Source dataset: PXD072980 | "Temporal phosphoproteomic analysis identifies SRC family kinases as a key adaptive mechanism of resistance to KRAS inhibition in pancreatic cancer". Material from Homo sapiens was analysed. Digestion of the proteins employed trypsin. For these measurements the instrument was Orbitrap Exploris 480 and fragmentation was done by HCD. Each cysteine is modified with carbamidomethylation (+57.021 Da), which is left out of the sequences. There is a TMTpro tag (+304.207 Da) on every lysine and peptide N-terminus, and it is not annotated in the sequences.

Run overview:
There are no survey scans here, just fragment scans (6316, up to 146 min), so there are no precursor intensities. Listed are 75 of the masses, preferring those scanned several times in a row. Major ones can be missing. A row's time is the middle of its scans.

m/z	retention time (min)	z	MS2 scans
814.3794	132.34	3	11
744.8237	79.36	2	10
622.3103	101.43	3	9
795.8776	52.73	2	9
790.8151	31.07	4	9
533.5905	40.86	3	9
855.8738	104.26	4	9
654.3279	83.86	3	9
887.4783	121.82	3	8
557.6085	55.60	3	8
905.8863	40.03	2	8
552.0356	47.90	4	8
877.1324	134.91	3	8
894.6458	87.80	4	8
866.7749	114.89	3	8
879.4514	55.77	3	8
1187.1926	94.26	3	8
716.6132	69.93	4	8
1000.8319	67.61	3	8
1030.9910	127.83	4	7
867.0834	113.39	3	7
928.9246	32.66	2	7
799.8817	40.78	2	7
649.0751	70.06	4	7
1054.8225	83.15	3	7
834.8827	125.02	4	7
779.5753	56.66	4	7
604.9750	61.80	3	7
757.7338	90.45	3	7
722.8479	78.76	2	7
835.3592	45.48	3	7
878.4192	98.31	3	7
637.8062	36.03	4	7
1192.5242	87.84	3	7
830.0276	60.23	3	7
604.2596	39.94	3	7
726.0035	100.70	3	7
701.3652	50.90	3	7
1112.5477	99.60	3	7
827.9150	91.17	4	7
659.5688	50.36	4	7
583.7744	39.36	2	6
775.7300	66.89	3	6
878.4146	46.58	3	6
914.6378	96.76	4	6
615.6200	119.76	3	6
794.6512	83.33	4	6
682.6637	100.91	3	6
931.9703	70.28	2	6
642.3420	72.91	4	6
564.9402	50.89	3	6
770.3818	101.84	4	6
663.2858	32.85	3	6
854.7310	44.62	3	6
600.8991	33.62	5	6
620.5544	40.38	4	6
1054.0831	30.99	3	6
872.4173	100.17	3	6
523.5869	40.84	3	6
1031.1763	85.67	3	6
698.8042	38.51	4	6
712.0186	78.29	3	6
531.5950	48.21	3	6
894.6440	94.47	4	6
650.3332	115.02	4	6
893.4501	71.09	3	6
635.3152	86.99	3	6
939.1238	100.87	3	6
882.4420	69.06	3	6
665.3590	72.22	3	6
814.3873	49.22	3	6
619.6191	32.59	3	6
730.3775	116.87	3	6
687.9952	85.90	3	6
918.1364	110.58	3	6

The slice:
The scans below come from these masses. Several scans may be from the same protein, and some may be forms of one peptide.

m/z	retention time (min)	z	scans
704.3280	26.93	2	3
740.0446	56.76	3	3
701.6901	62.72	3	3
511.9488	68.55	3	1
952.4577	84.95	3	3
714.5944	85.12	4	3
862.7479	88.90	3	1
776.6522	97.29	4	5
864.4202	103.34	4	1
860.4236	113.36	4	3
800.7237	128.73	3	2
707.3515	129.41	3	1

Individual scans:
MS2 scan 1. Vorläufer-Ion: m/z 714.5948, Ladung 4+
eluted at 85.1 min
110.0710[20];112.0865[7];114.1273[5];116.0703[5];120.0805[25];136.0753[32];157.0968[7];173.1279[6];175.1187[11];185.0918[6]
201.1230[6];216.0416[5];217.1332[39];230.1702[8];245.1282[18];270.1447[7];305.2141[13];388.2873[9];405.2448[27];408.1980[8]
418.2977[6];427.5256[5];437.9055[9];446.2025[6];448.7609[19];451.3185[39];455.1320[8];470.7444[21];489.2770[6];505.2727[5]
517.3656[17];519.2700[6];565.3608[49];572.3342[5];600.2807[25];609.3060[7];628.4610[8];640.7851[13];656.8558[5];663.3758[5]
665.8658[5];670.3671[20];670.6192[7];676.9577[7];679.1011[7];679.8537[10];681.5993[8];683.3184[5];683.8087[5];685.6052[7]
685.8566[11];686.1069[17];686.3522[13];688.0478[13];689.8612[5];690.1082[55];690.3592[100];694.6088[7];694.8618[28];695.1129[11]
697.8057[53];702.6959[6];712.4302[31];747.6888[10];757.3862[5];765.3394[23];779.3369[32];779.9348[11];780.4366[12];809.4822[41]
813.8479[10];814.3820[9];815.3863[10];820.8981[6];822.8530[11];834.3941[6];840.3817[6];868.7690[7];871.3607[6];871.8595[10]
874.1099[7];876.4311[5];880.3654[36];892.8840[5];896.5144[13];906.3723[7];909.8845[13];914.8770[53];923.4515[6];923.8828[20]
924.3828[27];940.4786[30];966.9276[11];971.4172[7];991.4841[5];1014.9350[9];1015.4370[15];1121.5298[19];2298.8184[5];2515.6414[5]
Likeliest peptide: SRDYNPY[+79.9663]NYSDSISPFNK (confidence 99%)
Annotation: {"112.0865": "Imm-R-NH3", "120.0805": "Imm-F", "136.0753": "Imm-Y", "157.0968": "int. SP-CO", "173.1279": "int. SI-CO", "185.0918": "int. SP", "201.1230": "int. SI", "216.0416": "Imm-Y(ph)", "217.1332": "int. PF-CO", "245.1282": "int. PF", "305.2141": "intact tag", "405.2448": "y4(2+)", "446.2025": "int. SPFN", "448.7609": "y5(2+)", "451.3185": "y1", "455.1320": "int. NPY[+79.9663]", "470.7444": "b5(2+)", "519.2700": "b6(2+)", "565.3608": "y2", "640.7851": "b7(2+)", "663.3758": "b3", "697.8057": "b8(2+)", "712.4302": "y3", "779.3369": "b9(2+)", "809.4822": "y4", "813.8479": "b10-H2O(2+)", "822.8530": "b10(2+)", "871.3607": "b11-H2O(2+)", "871.8595": "b11-NH3(2+)", "880.3654": "b11(2+)", "896.5144": "y5", "914.8770": "b12-H2O(2+)", "923.4515": "b5-NH3", "923.8828": "b12(2+)", "924.3828": "b12(2+) M+1", "940.4786": "b5", "971.4172": "b13-H2O(2+)", "1014.9350": "b14-H2O(2+)", "1015.4370": "b14-H2O(2+) M+1"}

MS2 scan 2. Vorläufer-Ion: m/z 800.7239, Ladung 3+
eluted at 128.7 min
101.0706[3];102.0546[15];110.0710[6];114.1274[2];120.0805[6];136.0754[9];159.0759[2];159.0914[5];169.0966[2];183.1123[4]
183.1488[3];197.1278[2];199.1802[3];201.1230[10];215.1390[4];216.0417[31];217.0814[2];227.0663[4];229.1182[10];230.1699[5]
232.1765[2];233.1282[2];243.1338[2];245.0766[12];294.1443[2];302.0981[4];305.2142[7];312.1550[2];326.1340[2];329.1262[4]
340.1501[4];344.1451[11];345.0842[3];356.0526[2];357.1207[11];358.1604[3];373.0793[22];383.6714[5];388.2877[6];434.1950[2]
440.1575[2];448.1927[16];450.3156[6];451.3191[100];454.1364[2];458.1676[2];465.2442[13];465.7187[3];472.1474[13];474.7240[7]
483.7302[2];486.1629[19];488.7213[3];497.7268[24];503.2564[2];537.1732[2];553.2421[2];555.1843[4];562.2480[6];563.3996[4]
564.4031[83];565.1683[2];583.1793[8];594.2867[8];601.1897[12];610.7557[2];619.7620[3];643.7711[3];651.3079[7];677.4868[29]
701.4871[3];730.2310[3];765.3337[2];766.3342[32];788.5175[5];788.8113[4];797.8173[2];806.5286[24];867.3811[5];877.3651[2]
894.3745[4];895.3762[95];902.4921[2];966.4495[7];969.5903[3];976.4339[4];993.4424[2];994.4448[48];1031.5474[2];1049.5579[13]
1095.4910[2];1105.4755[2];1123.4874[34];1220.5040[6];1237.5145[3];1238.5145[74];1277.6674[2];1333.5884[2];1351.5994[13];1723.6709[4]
Likeliest peptide: CEGDEVEDLY[+79.9663]ELLK (confidence 99%)
Annotation: {"102.0546": "Imm-E", "136.0754": "Imm-Y", "201.1230": "int. EV-CO", "215.1390": "int. EL-CO", "216.0417": "Imm-Y(ph)", "217.0814": "int. DE-CO", "227.0663": "int. DE-H2O", "229.1182": "int. EV", "243.1338": "int. EL", "245.0766": "int. DE", "302.0981": "int. EGD", "305.2142": "intact tag", "326.1340": "int. DEV-H2O", "329.1262": "int. LY[+79.9663]-CO", "340.1501": "int. EVE-H2O", "344.1451": "int. DEV", "345.0842": "int. Y[+79.9663]E-CO", "357.1207": "int. LY[+79.9663]", "358.1604": "int. EVE", "373.0793": "int. Y[+79.9663]E", "451.3191": "y1", "465.2442": "b1", "472.1474": "int. DLY[+79.9663]", "486.1629": "int. LY[+79.9663]E", "564.4031": "y2", "594.2867": "b2", "601.1897": "int. EDLY[+79.9663]", "651.3079": "b3", "677.4868": "y3", "766.3342": "b4", "788.5175": "y4-H2O", "806.5286": "y4", "867.3811": "a5", "877.3651": "b5-H2O", "895.3762": "b5", "966.4495": "a6", "976.4339": "b6-H2O", "994.4448": "b6", "1031.5474": "y5-H2O", "1049.5579": "y5", "1095.4910": "a7", "1105.4755": "b7-H2O", "1123.4874": "b7", "1220.5040": "b8-H2O", "1238.5145": "b8", "1277.6674": "y7", "1333.5884": "b9-H2O", "1351.5994": "b9", "1723.6709": "b11"}

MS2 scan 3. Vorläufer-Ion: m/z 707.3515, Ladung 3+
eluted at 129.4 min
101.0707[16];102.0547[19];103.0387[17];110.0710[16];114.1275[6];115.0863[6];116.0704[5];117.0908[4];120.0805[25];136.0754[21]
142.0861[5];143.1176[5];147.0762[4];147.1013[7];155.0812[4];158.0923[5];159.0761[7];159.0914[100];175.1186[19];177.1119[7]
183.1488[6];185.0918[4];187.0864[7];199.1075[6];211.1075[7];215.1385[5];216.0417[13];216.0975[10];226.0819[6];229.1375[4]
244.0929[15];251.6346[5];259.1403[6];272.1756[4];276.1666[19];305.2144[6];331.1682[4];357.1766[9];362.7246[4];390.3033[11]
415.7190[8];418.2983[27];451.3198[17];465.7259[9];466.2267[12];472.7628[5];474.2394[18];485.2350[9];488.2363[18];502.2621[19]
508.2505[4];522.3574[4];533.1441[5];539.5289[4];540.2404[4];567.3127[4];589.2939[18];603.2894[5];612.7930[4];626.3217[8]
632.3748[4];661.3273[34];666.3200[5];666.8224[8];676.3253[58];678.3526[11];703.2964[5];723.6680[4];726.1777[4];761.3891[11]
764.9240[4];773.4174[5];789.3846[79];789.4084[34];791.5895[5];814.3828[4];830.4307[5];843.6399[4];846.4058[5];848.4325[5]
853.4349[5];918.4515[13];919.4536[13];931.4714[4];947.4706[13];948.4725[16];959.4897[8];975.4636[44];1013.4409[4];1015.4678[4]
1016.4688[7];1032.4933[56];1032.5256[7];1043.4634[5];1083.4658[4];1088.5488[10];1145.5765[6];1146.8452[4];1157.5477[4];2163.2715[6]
Likeliest peptide: IY[+79.9663]QWINELSSPETR (confidence 99%)
Annotation: {"101.0707": "Imm-Q", "102.0547": "Imm-E", "136.0754": "Imm-Y", "158.0923": "y1-NH3", "159.0914": "Imm-W", "175.1186": "y1", "185.0918": "int. SP", "216.0417": "Imm-Y(ph)", "216.0975": "int. NE-CO", "226.0819": "int. NE-H2O", "244.0929": "int. NE", "251.6346": "y4(2+)", "259.1403": "y2-NH3", "276.1666": "y2", "305.2144": "intact tag", "357.1766": "int. INE", "390.3033": "a1", "418.2983": "b1", "485.2350": "y4-NH3", "502.2621": "y4", "589.2939": "y5", "661.3273": "b2", "676.3253": "y6", "761.3891": "a3", "789.3846": "b3", "789.4084": "y7", "918.4515": "y8", "919.4536": "y8 M+1", "947.4706": "a4", "975.4636": "b4", "1015.4678": "y9-NH3", "1032.4933": "y9", "1088.5488": "b5", "1145.5765": "y10"}

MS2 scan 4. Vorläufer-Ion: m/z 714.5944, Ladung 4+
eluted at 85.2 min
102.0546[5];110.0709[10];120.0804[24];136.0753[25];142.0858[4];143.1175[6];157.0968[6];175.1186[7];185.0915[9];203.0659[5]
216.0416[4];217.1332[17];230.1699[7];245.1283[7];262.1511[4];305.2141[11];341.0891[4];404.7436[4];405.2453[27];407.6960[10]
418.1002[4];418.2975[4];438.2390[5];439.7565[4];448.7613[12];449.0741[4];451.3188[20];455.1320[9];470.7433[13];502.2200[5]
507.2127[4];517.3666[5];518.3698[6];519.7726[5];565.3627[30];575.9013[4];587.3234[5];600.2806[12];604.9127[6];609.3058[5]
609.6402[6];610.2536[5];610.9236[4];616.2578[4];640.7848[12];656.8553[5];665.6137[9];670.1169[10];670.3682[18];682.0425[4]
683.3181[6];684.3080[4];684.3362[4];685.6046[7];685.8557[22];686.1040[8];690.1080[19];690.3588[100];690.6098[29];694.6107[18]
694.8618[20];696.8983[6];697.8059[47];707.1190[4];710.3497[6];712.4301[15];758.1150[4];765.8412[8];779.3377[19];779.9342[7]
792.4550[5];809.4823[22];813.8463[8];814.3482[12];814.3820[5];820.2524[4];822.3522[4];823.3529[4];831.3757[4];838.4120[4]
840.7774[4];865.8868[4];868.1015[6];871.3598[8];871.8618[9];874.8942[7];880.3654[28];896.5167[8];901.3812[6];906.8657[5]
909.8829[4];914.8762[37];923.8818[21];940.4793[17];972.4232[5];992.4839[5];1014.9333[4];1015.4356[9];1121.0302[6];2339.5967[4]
The same precursor as scan 1 and at about the same time. Recurring here: scan 1's b12(2+), y1, y2, y3, y4, y4(2+), y5 and y5(2+).
Likeliest peptide: SRDYNPY[+79.9663]NYSDSISPFNK (confidence 98%)
Annotation: {"120.0804": "Imm-F", "136.0753": "Imm-Y", "157.0968": "int. SP-CO", "185.0915": "int. SP", "203.0659": "int. SD", "216.0416": "Imm-Y(ph)", "217.1332": "int. PF-CO", "245.1283": "int. PF", "305.2141": "intact tag", "341.0891": "int. PY[+79.9663]", "405.2453": "y4(2+)", "439.7565": "y5-H2O(2+)", "448.7613": "y5(2+)", "451.3188": "y1", "455.1320": "int. NPY[+79.9663]", "470.7433": "b5(2+)", "565.3627": "y2", "640.7848": "b7(2+)", "697.8059": "b8(2+)", "712.4301": "y3", "779.3377": "b9(2+)", "792.4550": "y4-NH3", "809.4823": "y4", "813.8463": "b10-H2O(2+)", "814.3482": "b10-H2O(2+) M+1", "820.2524": "int. PY[+79.9663]NYSD", "871.3598": "b11-H2O(2+)", "871.8618": "b11-NH3(2+)", "880.3654": "b11(2+)", "896.5167": "y5", "914.8762": "b12-H2O(2+)", "923.8818": "b12(2+)", "940.4793": "b5", "1014.9333": "b14-H2O(2+)", "1015.4356": "b14-NH3(2+)"}

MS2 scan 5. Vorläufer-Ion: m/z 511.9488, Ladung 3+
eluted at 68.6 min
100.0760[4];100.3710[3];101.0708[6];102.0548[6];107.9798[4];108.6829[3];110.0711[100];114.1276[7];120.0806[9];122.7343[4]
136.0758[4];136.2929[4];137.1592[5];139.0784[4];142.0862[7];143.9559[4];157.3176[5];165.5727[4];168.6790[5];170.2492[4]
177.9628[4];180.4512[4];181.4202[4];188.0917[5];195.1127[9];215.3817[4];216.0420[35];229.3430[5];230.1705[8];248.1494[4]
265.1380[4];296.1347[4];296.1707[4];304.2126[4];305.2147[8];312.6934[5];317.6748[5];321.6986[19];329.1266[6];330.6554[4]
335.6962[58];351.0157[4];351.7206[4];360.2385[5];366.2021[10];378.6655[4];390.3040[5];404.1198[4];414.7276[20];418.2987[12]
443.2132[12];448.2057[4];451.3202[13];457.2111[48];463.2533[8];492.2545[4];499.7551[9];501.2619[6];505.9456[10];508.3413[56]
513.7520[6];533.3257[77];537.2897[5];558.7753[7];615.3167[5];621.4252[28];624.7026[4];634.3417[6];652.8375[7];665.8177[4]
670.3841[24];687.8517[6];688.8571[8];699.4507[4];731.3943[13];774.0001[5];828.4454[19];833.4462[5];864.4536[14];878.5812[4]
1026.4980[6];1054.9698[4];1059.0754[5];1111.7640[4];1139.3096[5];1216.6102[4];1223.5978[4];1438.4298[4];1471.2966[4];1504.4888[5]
Likeliest peptide: IDHY[+79.9663]LGK (confidence 99%)
Annotation: {"110.0711": "Imm-H", "136.0758": "Imm-Y", "216.0420": "Imm-Y(ph)", "305.2147": "intact tag", "335.6962": "b3(2+)", "390.3040": "a1", "418.2987": "b1", "448.2057": "b4-H2O(2+)", "451.3202": "y1", "457.2111": "b4(2+)", "501.2619": "y5(2+)", "505.9456": "precursor-H2O(3+)", "508.3413": "y2", "513.7520": "b5(2+)", "533.3257": "b2", "558.7753": "y6(2+)", "621.4252": "y3", "670.3841": "b3", "864.4536": "y4", "1026.4980": "b5"}

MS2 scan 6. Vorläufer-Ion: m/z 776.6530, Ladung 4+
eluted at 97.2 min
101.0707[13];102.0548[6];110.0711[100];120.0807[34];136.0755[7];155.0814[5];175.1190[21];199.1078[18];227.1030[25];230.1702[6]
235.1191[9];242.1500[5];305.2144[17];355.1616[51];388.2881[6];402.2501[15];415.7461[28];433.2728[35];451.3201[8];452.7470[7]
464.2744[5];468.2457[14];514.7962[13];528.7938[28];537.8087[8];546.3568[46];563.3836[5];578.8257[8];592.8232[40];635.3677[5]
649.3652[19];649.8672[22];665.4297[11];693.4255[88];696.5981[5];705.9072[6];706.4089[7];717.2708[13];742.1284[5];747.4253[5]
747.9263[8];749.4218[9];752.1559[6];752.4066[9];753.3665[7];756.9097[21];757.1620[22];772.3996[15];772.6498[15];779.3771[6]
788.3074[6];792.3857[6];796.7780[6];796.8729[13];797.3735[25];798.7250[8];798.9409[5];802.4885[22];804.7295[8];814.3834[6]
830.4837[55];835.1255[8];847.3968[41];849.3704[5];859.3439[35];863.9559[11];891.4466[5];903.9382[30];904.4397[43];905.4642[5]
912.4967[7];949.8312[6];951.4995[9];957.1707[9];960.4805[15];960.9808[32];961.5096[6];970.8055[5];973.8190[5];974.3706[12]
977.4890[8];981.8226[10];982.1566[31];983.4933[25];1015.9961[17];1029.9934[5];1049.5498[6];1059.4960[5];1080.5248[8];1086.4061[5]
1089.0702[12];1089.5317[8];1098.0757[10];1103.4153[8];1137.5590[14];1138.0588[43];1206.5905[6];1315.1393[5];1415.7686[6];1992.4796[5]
Likeliest peptide: QLFHPEQLITGKEDAANNY[+79.9663]AR (confidence 99%)
Annotation: {"101.0707": "Imm-Q", "102.0548": "Imm-E", "110.0711": "Imm-H", "120.0807": "Imm-F", "136.0755": "Imm-Y", "175.1190": "y1", "199.1078": "int. PE-CO", "227.1030": "int. PE", "235.1191": "int. HP", "242.1500": "int. QL", "305.2144": "intact tag", "355.1616": "int. PEQ", "415.7461": "b4(2+)", "433.2728": "b1", "464.2744": "b5(2+)", "468.2457": "int. PEQL", "528.7938": "b6(2+)", "546.3568": "b2", "592.8232": "b7(2+)", "649.3652": "b8(2+)", "649.8672": "b8(2+) M+1", "665.4297": "a3", "693.4255": "b3", "705.9072": "b9(2+)", "706.4089": "b9(2+) M+1", "717.2708": "y5", "747.4253": "b10-H2O(2+)", "747.9263": "b10-H2O(2+) M+1", "752.1559": "precursor-H3PO4(4+)", "752.4066": "precursor-H3PO4(4+) M+1", "772.3996": "precursor-NH3(4+)", "772.6498": "precursor-NH3(4+) M+1", "788.3074": "y6", "796.8729": "y11(2+)", "802.4885": "a4", "830.4837": "b4", "847.3968": "y12(2+)", "859.3439": "y7", "903.9382": "y13(2+)", "904.4397": "y13(2+) M+1", "960.4805": "y14(2+)", "960.9808": "y14(2+) M+1", "974.3706": "y8", "1015.9961": "y15-NH3(2+)", "1080.5248": "y16-NH3(2+)", "1103.4153": "y9", "1137.5590": "y17(2+)"}

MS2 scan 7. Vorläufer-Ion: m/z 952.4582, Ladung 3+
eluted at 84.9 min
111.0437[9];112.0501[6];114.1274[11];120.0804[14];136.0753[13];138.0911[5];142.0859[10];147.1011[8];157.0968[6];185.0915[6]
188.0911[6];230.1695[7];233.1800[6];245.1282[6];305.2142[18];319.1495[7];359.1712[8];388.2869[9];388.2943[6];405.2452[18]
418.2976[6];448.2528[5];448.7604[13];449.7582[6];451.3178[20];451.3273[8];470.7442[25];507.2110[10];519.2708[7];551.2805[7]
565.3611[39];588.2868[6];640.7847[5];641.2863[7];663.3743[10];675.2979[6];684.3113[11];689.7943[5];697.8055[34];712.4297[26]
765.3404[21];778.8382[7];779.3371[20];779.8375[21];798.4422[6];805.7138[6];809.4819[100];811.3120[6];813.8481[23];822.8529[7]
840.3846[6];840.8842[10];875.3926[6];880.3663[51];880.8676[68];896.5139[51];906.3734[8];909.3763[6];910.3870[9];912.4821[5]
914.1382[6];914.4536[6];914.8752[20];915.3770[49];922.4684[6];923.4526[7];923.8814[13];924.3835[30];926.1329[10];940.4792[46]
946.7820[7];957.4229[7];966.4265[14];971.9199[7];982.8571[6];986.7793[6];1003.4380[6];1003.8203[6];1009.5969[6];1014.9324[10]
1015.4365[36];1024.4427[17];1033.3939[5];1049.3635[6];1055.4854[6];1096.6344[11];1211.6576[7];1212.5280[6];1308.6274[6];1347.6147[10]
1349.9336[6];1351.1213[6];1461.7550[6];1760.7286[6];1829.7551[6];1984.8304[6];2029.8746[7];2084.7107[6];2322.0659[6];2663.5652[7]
Same neutral mass as scan 1, at another charge and at about the same time. The peaks in common include that scan's b12(2+), y1, y2, y3, y4, y4(2+), y5 and y5(2+).
Likeliest peptide: SRDYNPY[+79.9663]NYSDSISPFNK (confidence 99%)
Annotation: {"120.0804": "Imm-F", "136.0753": "Imm-Y", "157.0968": "int. SP-CO", "185.0915": "int. SP", "245.1282": "int. PF", "305.2142": "intact tag", "359.1712": "int. PFN", "405.2452": "y4(2+)", "448.7604": "y5(2+)", "451.3178": "y1", "470.7442": "b5(2+)", "519.2708": "b6(2+)", "565.3611": "y2", "640.7847": "b7(2+)", "641.2863": "b7(2+) M+1", "663.3743": "b3", "697.8055": "b8(2+)", "712.4297": "y3", "779.3371": "b9(2+)", "779.8375": "b9(2+) M+1", "809.4819": "y4", "813.8481": "b10-H2O(2+)", "822.8529": "b10(2+)", "880.3663": "b11(2+)", "880.8676": "b11(2+) M+1", "896.5139": "y5", "912.4821": "a5", "914.8752": "b12-H2O(2+)", "915.3770": "b12-NH3(2+)", "922.4684": "b5-H2O", "923.4526": "b5-NH3", "923.8814": "b12(2+)", "940.4792": "b5", "946.7820": "precursor-NH3(3+)", "971.9199": "b13-NH3(2+)", "1009.5969": "y6", "1014.9324": "b14-H2O(2+)", "1015.4365": "b14-NH3(2+)", "1096.6344": "y7", "1211.6576": "y8", "1461.7550": "y10"}

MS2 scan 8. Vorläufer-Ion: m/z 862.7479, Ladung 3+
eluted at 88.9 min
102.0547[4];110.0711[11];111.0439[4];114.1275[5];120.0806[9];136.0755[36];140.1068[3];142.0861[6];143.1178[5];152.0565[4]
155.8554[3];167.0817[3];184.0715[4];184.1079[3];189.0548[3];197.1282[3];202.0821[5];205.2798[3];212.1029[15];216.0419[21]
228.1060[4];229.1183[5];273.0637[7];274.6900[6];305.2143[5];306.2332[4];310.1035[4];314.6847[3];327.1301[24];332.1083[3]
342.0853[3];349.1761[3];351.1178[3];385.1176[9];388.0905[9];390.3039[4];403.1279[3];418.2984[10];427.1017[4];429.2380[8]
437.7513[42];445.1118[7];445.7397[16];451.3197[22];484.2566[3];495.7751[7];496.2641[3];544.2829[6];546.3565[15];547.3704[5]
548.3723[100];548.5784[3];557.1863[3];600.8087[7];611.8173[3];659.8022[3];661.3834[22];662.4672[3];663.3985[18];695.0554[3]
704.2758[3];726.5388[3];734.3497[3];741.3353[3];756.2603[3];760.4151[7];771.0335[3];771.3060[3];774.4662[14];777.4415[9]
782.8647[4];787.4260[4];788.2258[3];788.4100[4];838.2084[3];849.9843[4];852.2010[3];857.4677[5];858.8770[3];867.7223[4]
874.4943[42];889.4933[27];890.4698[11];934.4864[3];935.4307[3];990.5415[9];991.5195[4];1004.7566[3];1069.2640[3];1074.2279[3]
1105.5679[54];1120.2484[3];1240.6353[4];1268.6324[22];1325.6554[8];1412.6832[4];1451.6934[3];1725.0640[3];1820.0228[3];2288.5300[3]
Likeliest peptide: LQDLDTDYGSGY[+79.9663]PNDPK (confidence 98%)
Annotation: {"136.0755": "Imm-Y", "184.0715": "int. GSG-H2O", "184.1079": "int. PN-CO", "202.0821": "int. GSG", "212.1029": "int. PN", "216.0419": "Imm-Y(ph)", "229.1183": "int. DL", "274.6900": "y2(2+)", "305.2143": "intact tag", "327.1301": "int. PND", "332.1083": "int. DTD", "388.0905": "int. SGY[+79.9663]", "390.3039": "a1", "418.2984": "b1", "429.2380": "y5-NH3(2+)", "437.7513": "y5(2+)", "445.1118": "int. GSGY[+79.9663]", "451.3197": "y1", "546.3565": "b2", "548.3723": "y2", "659.8022": "y9(2+)", "661.3834": "b3", "663.3985": "y3", "741.3353": "y10(2+)", "760.4151": "y4-NH3", "774.4662": "b4", "777.4415": "y4", "857.4677": "y5-NH3", "874.4943": "y5", "889.4933": "b5", "990.5415": "b6", "1105.5679": "b7", "1240.6353": "a8", "1268.6324": "b8", "1325.6554": "b9", "1412.6832": "b10", "1451.6934": "b11-H2O"}

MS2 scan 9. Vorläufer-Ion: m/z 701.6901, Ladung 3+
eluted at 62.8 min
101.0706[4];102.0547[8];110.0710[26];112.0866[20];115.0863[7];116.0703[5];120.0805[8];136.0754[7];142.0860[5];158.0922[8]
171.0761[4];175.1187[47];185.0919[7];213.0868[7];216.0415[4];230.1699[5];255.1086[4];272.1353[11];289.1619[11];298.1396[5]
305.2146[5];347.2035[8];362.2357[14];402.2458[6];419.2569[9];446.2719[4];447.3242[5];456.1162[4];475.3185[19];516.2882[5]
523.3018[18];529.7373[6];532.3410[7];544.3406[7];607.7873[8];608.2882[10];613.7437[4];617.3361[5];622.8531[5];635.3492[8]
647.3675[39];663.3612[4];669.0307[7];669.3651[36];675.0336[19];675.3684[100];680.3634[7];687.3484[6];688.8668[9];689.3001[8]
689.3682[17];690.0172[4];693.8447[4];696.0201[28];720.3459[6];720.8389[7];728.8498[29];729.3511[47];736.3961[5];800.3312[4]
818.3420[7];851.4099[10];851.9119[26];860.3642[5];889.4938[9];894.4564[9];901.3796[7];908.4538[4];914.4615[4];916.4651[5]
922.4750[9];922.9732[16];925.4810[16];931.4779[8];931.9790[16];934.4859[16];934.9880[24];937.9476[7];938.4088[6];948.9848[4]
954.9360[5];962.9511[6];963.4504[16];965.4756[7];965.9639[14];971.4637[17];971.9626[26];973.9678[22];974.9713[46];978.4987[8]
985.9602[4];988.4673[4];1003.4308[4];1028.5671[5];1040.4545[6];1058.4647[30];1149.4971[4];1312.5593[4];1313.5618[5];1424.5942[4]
Likeliest peptide: NLDIERPTY[+79.9663]TNLNR (confidence 99%)
Annotation: {"102.0547": "Imm-E", "112.0866": "Imm-R-NH3", "136.0754": "Imm-Y", "158.0922": "y1-NH3", "175.1187": "y1", "216.0415": "Imm-Y(ph)", "272.1353": "y2-NH3", "289.1619": "y2", "305.2146": "intact tag", "402.2458": "y3", "419.2569": "b1", "516.2882": "y4", "523.3018": "b6(2+)", "529.7373": "y8(2+)", "532.3410": "b2", "607.7873": "y9(2+)", "608.2882": "y9(2+) M+1", "617.3361": "y5", "647.3675": "b3", "669.0307": "precursor-H3PO4(3+)", "696.0201": "precursor-NH3(3+)", "728.8498": "y11(2+)", "729.3511": "y11(2+) M+1", "851.4099": "b11(2+)", "860.3642": "y6", "889.4938": "b5", "1028.5671": "b6-NH3", "1040.4545": "y8-H2O", "1058.4647": "y8"}

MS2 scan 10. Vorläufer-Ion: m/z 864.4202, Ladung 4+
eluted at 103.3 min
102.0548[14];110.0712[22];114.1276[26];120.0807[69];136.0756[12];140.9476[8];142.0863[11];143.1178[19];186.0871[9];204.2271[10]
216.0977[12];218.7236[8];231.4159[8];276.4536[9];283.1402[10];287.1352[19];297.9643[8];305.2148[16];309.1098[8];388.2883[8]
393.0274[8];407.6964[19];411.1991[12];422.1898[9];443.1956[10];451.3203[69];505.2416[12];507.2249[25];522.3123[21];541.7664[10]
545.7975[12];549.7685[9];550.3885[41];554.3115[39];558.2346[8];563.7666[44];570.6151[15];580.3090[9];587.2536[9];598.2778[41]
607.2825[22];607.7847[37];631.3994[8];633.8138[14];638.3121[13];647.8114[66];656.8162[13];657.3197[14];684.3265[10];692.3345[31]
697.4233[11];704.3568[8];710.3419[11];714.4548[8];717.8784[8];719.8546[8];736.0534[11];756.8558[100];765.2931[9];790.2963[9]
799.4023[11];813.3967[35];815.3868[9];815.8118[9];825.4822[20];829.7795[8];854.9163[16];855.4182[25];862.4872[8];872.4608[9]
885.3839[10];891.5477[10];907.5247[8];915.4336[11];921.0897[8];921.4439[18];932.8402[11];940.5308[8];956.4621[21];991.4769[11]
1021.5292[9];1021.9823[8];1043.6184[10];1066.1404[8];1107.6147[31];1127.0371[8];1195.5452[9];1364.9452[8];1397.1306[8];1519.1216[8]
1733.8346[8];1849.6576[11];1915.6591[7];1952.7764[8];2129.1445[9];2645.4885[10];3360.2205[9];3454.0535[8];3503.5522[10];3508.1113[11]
Likeliest peptide: AY[+79.9663]HEQLSVAEITNACFEPANQM[+15.9949]VK (confidence 99%)
Annotation: {"102.0548": "Imm-E", "110.0712": "Imm-H", "120.0807": "Imm-F", "136.0756": "Imm-Y", "186.0871": "int. NA", "216.0977": "int. TN", "283.1402": "int. PAN", "287.1352": "int. TNA", "305.2148": "intact tag", "411.1991": "int. PANQ", "443.1956": "b4(2+)", "451.3203": "y1", "507.2249": "b5(2+)", "522.3123": "y7-CH4SO(2+)", "545.7975": "y7-NH3(2+)", "550.3885": "y2", "554.3115": "y7(2+)", "558.2346": "int. PANQM[+15.9949]", "563.7666": "b6(2+)", "598.2778": "b7-H2O(2+)", "607.2825": "b7(2+)", "647.8114": "b8-H2O(2+)", "656.8162": "b8(2+)", "657.3197": "b8(2+) M+1", "692.3345": "b9(2+)", "697.4233": "y3", "756.8558": "b10(2+)", "813.3967": "b11(2+)", "825.4822": "y4", "854.9163": "b12-H2O(2+)", "855.4182": "b12-H2O(2+) M+1", "885.3839": "b4", "956.4621": "b14(2+)", "1043.6184": "y7-CH4SO", "1107.6147": "y7", "1195.5452": "b7-H2O"}

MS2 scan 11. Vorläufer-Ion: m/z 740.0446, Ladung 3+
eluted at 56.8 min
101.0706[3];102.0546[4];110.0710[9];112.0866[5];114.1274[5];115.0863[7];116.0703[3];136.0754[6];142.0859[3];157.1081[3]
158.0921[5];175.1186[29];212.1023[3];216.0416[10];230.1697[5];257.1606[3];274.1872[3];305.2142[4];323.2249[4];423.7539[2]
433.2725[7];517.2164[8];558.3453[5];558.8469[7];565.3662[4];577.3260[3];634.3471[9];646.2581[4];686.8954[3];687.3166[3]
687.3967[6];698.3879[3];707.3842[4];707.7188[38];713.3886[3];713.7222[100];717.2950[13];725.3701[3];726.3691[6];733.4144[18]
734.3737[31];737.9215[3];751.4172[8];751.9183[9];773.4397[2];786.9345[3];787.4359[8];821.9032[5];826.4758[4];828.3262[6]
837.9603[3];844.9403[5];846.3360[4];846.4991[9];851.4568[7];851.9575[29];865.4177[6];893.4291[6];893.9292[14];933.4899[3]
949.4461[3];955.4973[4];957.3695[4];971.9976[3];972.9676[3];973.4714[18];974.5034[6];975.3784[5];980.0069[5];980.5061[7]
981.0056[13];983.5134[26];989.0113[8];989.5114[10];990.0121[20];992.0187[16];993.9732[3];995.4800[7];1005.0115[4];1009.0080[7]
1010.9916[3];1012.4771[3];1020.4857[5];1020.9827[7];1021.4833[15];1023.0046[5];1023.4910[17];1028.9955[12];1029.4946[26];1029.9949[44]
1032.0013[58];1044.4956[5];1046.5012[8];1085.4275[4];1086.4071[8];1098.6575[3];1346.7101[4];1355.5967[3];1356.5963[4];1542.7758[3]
Likeliest peptide: QGSGVILRQEEAEY[+79.9663]VR (confidence 99%)
Annotation: {"101.0706": "Imm-Q", "102.0546": "Imm-E", "112.0866": "Imm-R-NH3", "136.0754": "Imm-Y", "157.1081": "y1-H2O", "158.0921": "y1-NH3", "175.1186": "y1", "216.0416": "Imm-Y(ph)", "257.1606": "y2-NH3", "274.1872": "y2", "305.2142": "intact tag", "433.2725": "b1", "517.2164": "y3", "558.3453": "b8(2+)", "577.3260": "b3", "634.3471": "b4", "646.2581": "y4", "686.8954": "b10(2+)", "707.3842": "precursor-H3PO4(3+)", "717.2950": "y5", "733.4144": "b5", "734.3737": "precursor-NH3(3+)", "751.4172": "b11(2+)", "751.9183": "b11(2+) M+1", "786.9345": "b12(2+)", "828.3262": "y6-H2O", "846.3360": "y6", "846.4991": "b6", "851.4568": "b13(2+)", "893.4291": "y15(2+)", "957.3695": "y7-H2O", "972.9676": "b14(2+)", "975.3784": "y7", "1085.4275": "y8-H2O", "1086.4071": "y8-NH3", "1098.6575": "b8-NH3", "1355.5967": "y10-NH3", "1356.5963": "y10-NH3 M+1"}

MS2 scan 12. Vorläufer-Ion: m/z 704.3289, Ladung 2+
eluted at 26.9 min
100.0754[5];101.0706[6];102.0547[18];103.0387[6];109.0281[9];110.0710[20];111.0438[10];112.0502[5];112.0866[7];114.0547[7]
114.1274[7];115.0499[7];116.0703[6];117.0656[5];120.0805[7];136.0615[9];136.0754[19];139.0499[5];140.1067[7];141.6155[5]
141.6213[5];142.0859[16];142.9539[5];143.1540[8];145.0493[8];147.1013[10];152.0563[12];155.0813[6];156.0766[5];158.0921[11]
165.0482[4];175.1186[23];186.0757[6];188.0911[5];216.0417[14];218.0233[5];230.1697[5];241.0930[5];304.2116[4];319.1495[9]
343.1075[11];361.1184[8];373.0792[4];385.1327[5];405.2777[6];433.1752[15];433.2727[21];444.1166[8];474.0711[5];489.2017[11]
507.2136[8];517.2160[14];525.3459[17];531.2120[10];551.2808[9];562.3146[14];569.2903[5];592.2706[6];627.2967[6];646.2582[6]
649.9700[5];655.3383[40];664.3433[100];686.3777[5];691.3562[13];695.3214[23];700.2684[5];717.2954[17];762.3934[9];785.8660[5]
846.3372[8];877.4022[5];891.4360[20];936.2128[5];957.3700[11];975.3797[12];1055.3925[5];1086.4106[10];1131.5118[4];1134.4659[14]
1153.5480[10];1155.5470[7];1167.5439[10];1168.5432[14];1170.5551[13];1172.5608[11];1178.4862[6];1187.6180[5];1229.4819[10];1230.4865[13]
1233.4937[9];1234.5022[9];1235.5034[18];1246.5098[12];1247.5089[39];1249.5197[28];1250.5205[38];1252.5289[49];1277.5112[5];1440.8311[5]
Against scan 11, the neutral mass is about 810.47 Da lighter. Shared peaks include scan 11's b1, y1, y3, y4, y5, y6 and y7.
Likeliest peptide: QEEAEY[+79.9663]VR (confidence 99%)
Annotation: {"101.0706": "Imm-Q", "102.0547": "Imm-E", "112.0866": "Imm-R-NH3", "136.0754": "Imm-Y", "158.0921": "y1-NH3", "175.1186": "y1", "216.0417": "Imm-Y(ph)", "405.2777": "a1", "433.2727": "b1", "444.1166": "int. AEY[+79.9663]", "517.2160": "y3", "562.3146": "b2", "646.2582": "y4", "655.3383": "precursor-H3PO4(2+)", "691.3562": "b3", "695.3214": "precursor-H2O(2+)", "700.2684": "y5-NH3", "717.2954": "y5", "762.3934": "b4", "846.3372": "y6", "891.4360": "b5", "957.3700": "y7-H2O", "975.3797": "y7", "1134.4659": "b6"}

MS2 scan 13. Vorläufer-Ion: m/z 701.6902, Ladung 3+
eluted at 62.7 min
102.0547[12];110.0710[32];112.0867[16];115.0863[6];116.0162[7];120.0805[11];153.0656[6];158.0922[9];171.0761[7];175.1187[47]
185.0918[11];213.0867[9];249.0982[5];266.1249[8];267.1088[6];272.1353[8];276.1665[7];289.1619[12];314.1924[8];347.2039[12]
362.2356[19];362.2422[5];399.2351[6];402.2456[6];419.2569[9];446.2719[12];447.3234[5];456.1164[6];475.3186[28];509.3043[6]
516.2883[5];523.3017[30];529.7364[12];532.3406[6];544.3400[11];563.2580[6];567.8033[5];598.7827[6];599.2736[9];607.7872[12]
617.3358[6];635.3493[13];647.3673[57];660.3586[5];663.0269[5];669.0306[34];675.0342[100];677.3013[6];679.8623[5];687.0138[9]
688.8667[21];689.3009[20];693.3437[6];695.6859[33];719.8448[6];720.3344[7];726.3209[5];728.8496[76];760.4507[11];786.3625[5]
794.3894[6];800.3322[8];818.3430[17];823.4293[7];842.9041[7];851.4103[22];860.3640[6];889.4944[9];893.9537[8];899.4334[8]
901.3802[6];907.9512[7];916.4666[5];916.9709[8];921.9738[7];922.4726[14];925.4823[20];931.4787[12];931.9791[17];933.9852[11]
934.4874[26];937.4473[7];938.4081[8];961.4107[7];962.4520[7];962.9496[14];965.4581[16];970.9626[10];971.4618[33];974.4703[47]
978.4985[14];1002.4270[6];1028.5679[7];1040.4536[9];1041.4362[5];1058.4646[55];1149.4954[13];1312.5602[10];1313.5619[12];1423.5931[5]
The same precursor as scan 9 and at about the same time. The peaks in common include scan 9's y3, y4, y5, y6, y8, y8(2+), y9(2+) and y11(2+).
Likeliest peptide: NLDIERPTY[+79.9663]TNLNR (confidence 99%)
Annotation: {"102.0547": "Imm-E", "112.0867": "Imm-R-NH3", "158.0922": "y1-NH3", "175.1187": "y1", "272.1353": "y2-NH3", "289.1619": "y2", "399.2351": "int. IER", "402.2456": "y3", "419.2569": "b1", "516.2883": "y4", "523.3017": "b6(2+)", "529.7364": "y8(2+)", "532.3406": "b2", "598.7827": "y9-H2O(2+)", "599.2736": "y9-NH3(2+)", "607.7872": "y9(2+)", "617.3358": "y5", "647.3673": "b3", "669.0306": "precursor-H3PO4(3+)", "695.6859": "precursor-H2O(3+)", "719.8448": "y11-H2O(2+)", "720.3344": "y11-NH3(2+)", "728.8496": "y11(2+)", "760.4507": "b4", "786.3625": "y12(2+)", "794.3894": "b10(2+)", "842.9041": "y13(2+)", "851.4103": "b11(2+)", "860.3640": "y6", "889.4944": "b5", "899.4334": "b12-NH3(2+)", "907.9512": "b12(2+)", "961.4107": "y7", "1028.5679": "b6-NH3", "1040.4536": "y8-H2O", "1041.4362": "y8-NH3", "1058.4646": "y8"}

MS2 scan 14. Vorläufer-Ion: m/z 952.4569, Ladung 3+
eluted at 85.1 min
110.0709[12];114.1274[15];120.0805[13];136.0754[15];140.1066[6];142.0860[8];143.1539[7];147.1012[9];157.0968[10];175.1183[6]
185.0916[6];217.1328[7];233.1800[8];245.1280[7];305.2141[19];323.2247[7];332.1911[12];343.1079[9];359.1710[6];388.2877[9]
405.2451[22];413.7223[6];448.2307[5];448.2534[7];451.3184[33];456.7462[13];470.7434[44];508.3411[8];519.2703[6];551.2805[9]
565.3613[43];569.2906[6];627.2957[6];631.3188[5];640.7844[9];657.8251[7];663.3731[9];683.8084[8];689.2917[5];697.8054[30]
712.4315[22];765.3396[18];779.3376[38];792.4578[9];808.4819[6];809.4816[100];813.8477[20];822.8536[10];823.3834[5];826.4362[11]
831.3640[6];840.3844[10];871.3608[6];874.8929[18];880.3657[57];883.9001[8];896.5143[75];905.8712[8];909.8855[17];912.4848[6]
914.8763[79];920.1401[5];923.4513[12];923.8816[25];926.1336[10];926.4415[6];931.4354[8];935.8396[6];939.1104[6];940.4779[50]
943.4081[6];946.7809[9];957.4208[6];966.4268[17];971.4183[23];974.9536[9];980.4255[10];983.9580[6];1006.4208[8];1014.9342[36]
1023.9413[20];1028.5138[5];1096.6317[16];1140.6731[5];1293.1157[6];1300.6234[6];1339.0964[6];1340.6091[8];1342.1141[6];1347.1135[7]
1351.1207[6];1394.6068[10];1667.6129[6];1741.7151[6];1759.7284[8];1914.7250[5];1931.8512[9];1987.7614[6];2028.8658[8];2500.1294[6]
Same neutral mass as scan 4, at another charge and at about the same time. Recurring here: scan 4's b11(2+), b12(2+), y1, y2, y3, y4, y4(2+) and y5.
Likeliest peptide: SRDYNPY[+79.9663]NYSDSISPFNK (confidence 98%)
Annotation: {"120.0805": "Imm-F", "136.0754": "Imm-Y", "157.0968": "int. SP-CO", "185.0916": "int. SP", "217.1328": "int. PF-CO", "245.1280": "int. PF", "305.2141": "intact tag", "332.1911": "b3(2+)", "359.1710": "int. PFN", "405.2451": "y4(2+)", "413.7223": "b4(2+)", "451.3184": "y1", "470.7434": "b5(2+)", "519.2703": "b6(2+)", "565.3613": "y2", "640.7844": "b7(2+)", "663.3731": "b3", "689.2917": "b8-NH3(2+)", "697.8054": "b8(2+)", "712.4315": "y3", "779.3376": "b9(2+)", "792.4578": "y4-NH3", "809.4816": "y4", "813.8477": "b10-H2O(2+)", "822.8536": "b10(2+)", "826.4362": "b4", "871.3608": "b11-H2O(2+)", "880.3657": "b11(2+)", "896.5143": "y5", "912.4848": "a5", "914.8763": "b12-H2O(2+)", "923.4513": "b5-NH3", "923.8816": "b12(2+)", "940.4779": "b5", "946.7809": "precursor-NH3(3+)", "971.4183": "b13-H2O(2+)", "980.4255": "b13(2+)", "1014.9342": "b14-H2O(2+)", "1023.9413": "b14(2+)", "1096.6317": "y7", "1394.6068": "b8", "1741.7151": "b11-H2O", "1759.7284": "b11", "2028.8658": "b14-H2O"}

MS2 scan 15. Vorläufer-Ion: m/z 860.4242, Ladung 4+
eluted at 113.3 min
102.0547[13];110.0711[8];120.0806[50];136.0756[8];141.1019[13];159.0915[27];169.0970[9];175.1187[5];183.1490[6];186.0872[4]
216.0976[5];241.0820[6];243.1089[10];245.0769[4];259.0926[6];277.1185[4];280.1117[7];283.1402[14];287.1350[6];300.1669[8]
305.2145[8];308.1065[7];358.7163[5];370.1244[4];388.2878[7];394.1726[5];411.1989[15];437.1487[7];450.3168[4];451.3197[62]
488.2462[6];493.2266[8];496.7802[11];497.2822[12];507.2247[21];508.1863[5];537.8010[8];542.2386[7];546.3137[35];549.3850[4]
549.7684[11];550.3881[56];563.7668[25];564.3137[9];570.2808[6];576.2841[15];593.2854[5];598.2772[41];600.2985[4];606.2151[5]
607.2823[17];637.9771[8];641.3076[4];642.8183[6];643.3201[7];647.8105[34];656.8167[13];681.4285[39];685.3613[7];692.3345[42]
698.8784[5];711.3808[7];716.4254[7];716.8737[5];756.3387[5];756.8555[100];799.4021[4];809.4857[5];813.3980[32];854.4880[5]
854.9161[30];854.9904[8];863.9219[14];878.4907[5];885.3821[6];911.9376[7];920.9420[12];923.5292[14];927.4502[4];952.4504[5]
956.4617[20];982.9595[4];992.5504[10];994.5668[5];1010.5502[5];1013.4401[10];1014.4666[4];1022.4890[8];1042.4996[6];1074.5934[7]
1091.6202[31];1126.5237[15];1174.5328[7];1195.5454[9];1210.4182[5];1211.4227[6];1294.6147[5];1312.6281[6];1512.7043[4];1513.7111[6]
Relative to scan 10, the neutral mass is about 15.98 Da lighter. The peaks in common include that scan's b7(2+), b8(2+), b9(2+), b10(2+), b11(2+), b14(2+), y1 and y2. Shifted by that mass, divided by the ion's charge: that scan's y3 to 681.4285, y4 to 809.4857, y7 to 1091.6202, y7(2+) to 546.3137.
Likeliest peptide: AY[+79.9663]HEQLSVAEITNACFEPANQMVK (confidence 99%)
Annotation: {"102.0547": "Imm-E", "110.0711": "Imm-H", "120.0806": "Imm-F", "136.0756": "Imm-Y", "141.1019": "int. PA-CO", "169.0970": "int. PA", "186.0872": "int. NA", "216.0976": "int. TN", "243.1089": "int. NQ", "277.1185": "int. FE", "280.1117": "int. CF-CO", "283.1402": "int. PAN", "287.1350": "int. TNA", "305.2145": "intact tag", "308.1065": "int. CF", "411.1989": "int. PANQ", "437.1487": "int. CFE", "451.3197": "y1", "507.2247": "b5(2+)", "508.1863": "int. ACFE", "537.8010": "y7-NH3(2+)", "542.2386": "int. PANQM", "546.3137": "y7(2+)", "550.3881": "y2", "563.7668": "b6(2+)", "598.2772": "b7-H2O(2+)", "607.2823": "b7(2+)", "641.3076": "int. PANQMV", "647.8105": "b8-H2O(2+)", "656.8167": "b8(2+)", "681.4285": "y3", "692.3345": "b9(2+)", "756.3387": "b3", "756.8555": "b10(2+)", "809.4857": "y4", "813.3980": "b11(2+)", "854.9161": "b12-H2O(2+)", "863.9219": "b12(2+)", "885.3821": "b4", "911.9376": "b13-H2O(2+)", "920.9420": "b13(2+)", "923.5292": "y5", "956.4617": "b14(2+)", "994.5668": "y6", "1013.4401": "b5", "1074.5934": "y7-NH3", "1091.6202": "y7", "1126.5237": "b6", "1174.5328": "b17(2+)", "1195.5454": "b7-H2O", "1294.6147": "b8-H2O", "1312.6281": "b8", "1512.7043": "b10", "1513.7111": "b10 M+1"}

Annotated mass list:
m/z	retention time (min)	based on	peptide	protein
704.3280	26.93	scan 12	QEEAEY[+79.9663]VR	CRK
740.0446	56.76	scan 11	QGSGVILRQEEAEY[+79.9663]VR	CRK
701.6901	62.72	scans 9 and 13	NLDIERPTY[+79.9663]TNLNR	TUBA1B (or a close relative)
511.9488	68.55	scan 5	IDHY[+79.9663]LGK	G6PD
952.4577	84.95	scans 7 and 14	SRDYNPY[+79.9663]NYSDSISPFNK	CLASP2
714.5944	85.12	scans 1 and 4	SRDYNPY[+79.9663]NYSDSISPFNK	CLASP2
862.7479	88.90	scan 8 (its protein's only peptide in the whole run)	LQDLDTDYGSGY[+79.9663]PNDPK	RNASEH2A (rests on one peptide)
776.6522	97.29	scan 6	QLFHPEQLITGKEDAANNY[+79.9663]AR	TUBA1B (or a close relative)
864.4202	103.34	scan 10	AY[+79.9663]HEQLSVAEITNACFEPANQM[+15.9949]VK	TUBA1B (or a close relative)
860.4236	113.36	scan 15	AY[+79.9663]HEQLSVAEITNACFEPANQMVK	TUBA1B (or a close relative)
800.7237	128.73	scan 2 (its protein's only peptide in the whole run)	CEGDEVEDLY[+79.9663]ELLK	DPH6 (rests on one peptide)
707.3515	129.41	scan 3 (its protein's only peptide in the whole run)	IY[+79.9663]QWINELSSPETR	CNOT9 (rests on one peptide)

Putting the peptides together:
- Scans 6, 9, 10, 13 and 15: 3 peptides of Tubulin alpha-1B chain (TUBA1B, P68363). These scans cover residues 85-105, 216-229 and 281-304 of its 451 residues. Each could also come from a close relative.
- Scans 11 and 12: 2 peptides of Adapter molecule crk (CRK, P46108). These scans cover residues 123-138 of its 304 residues.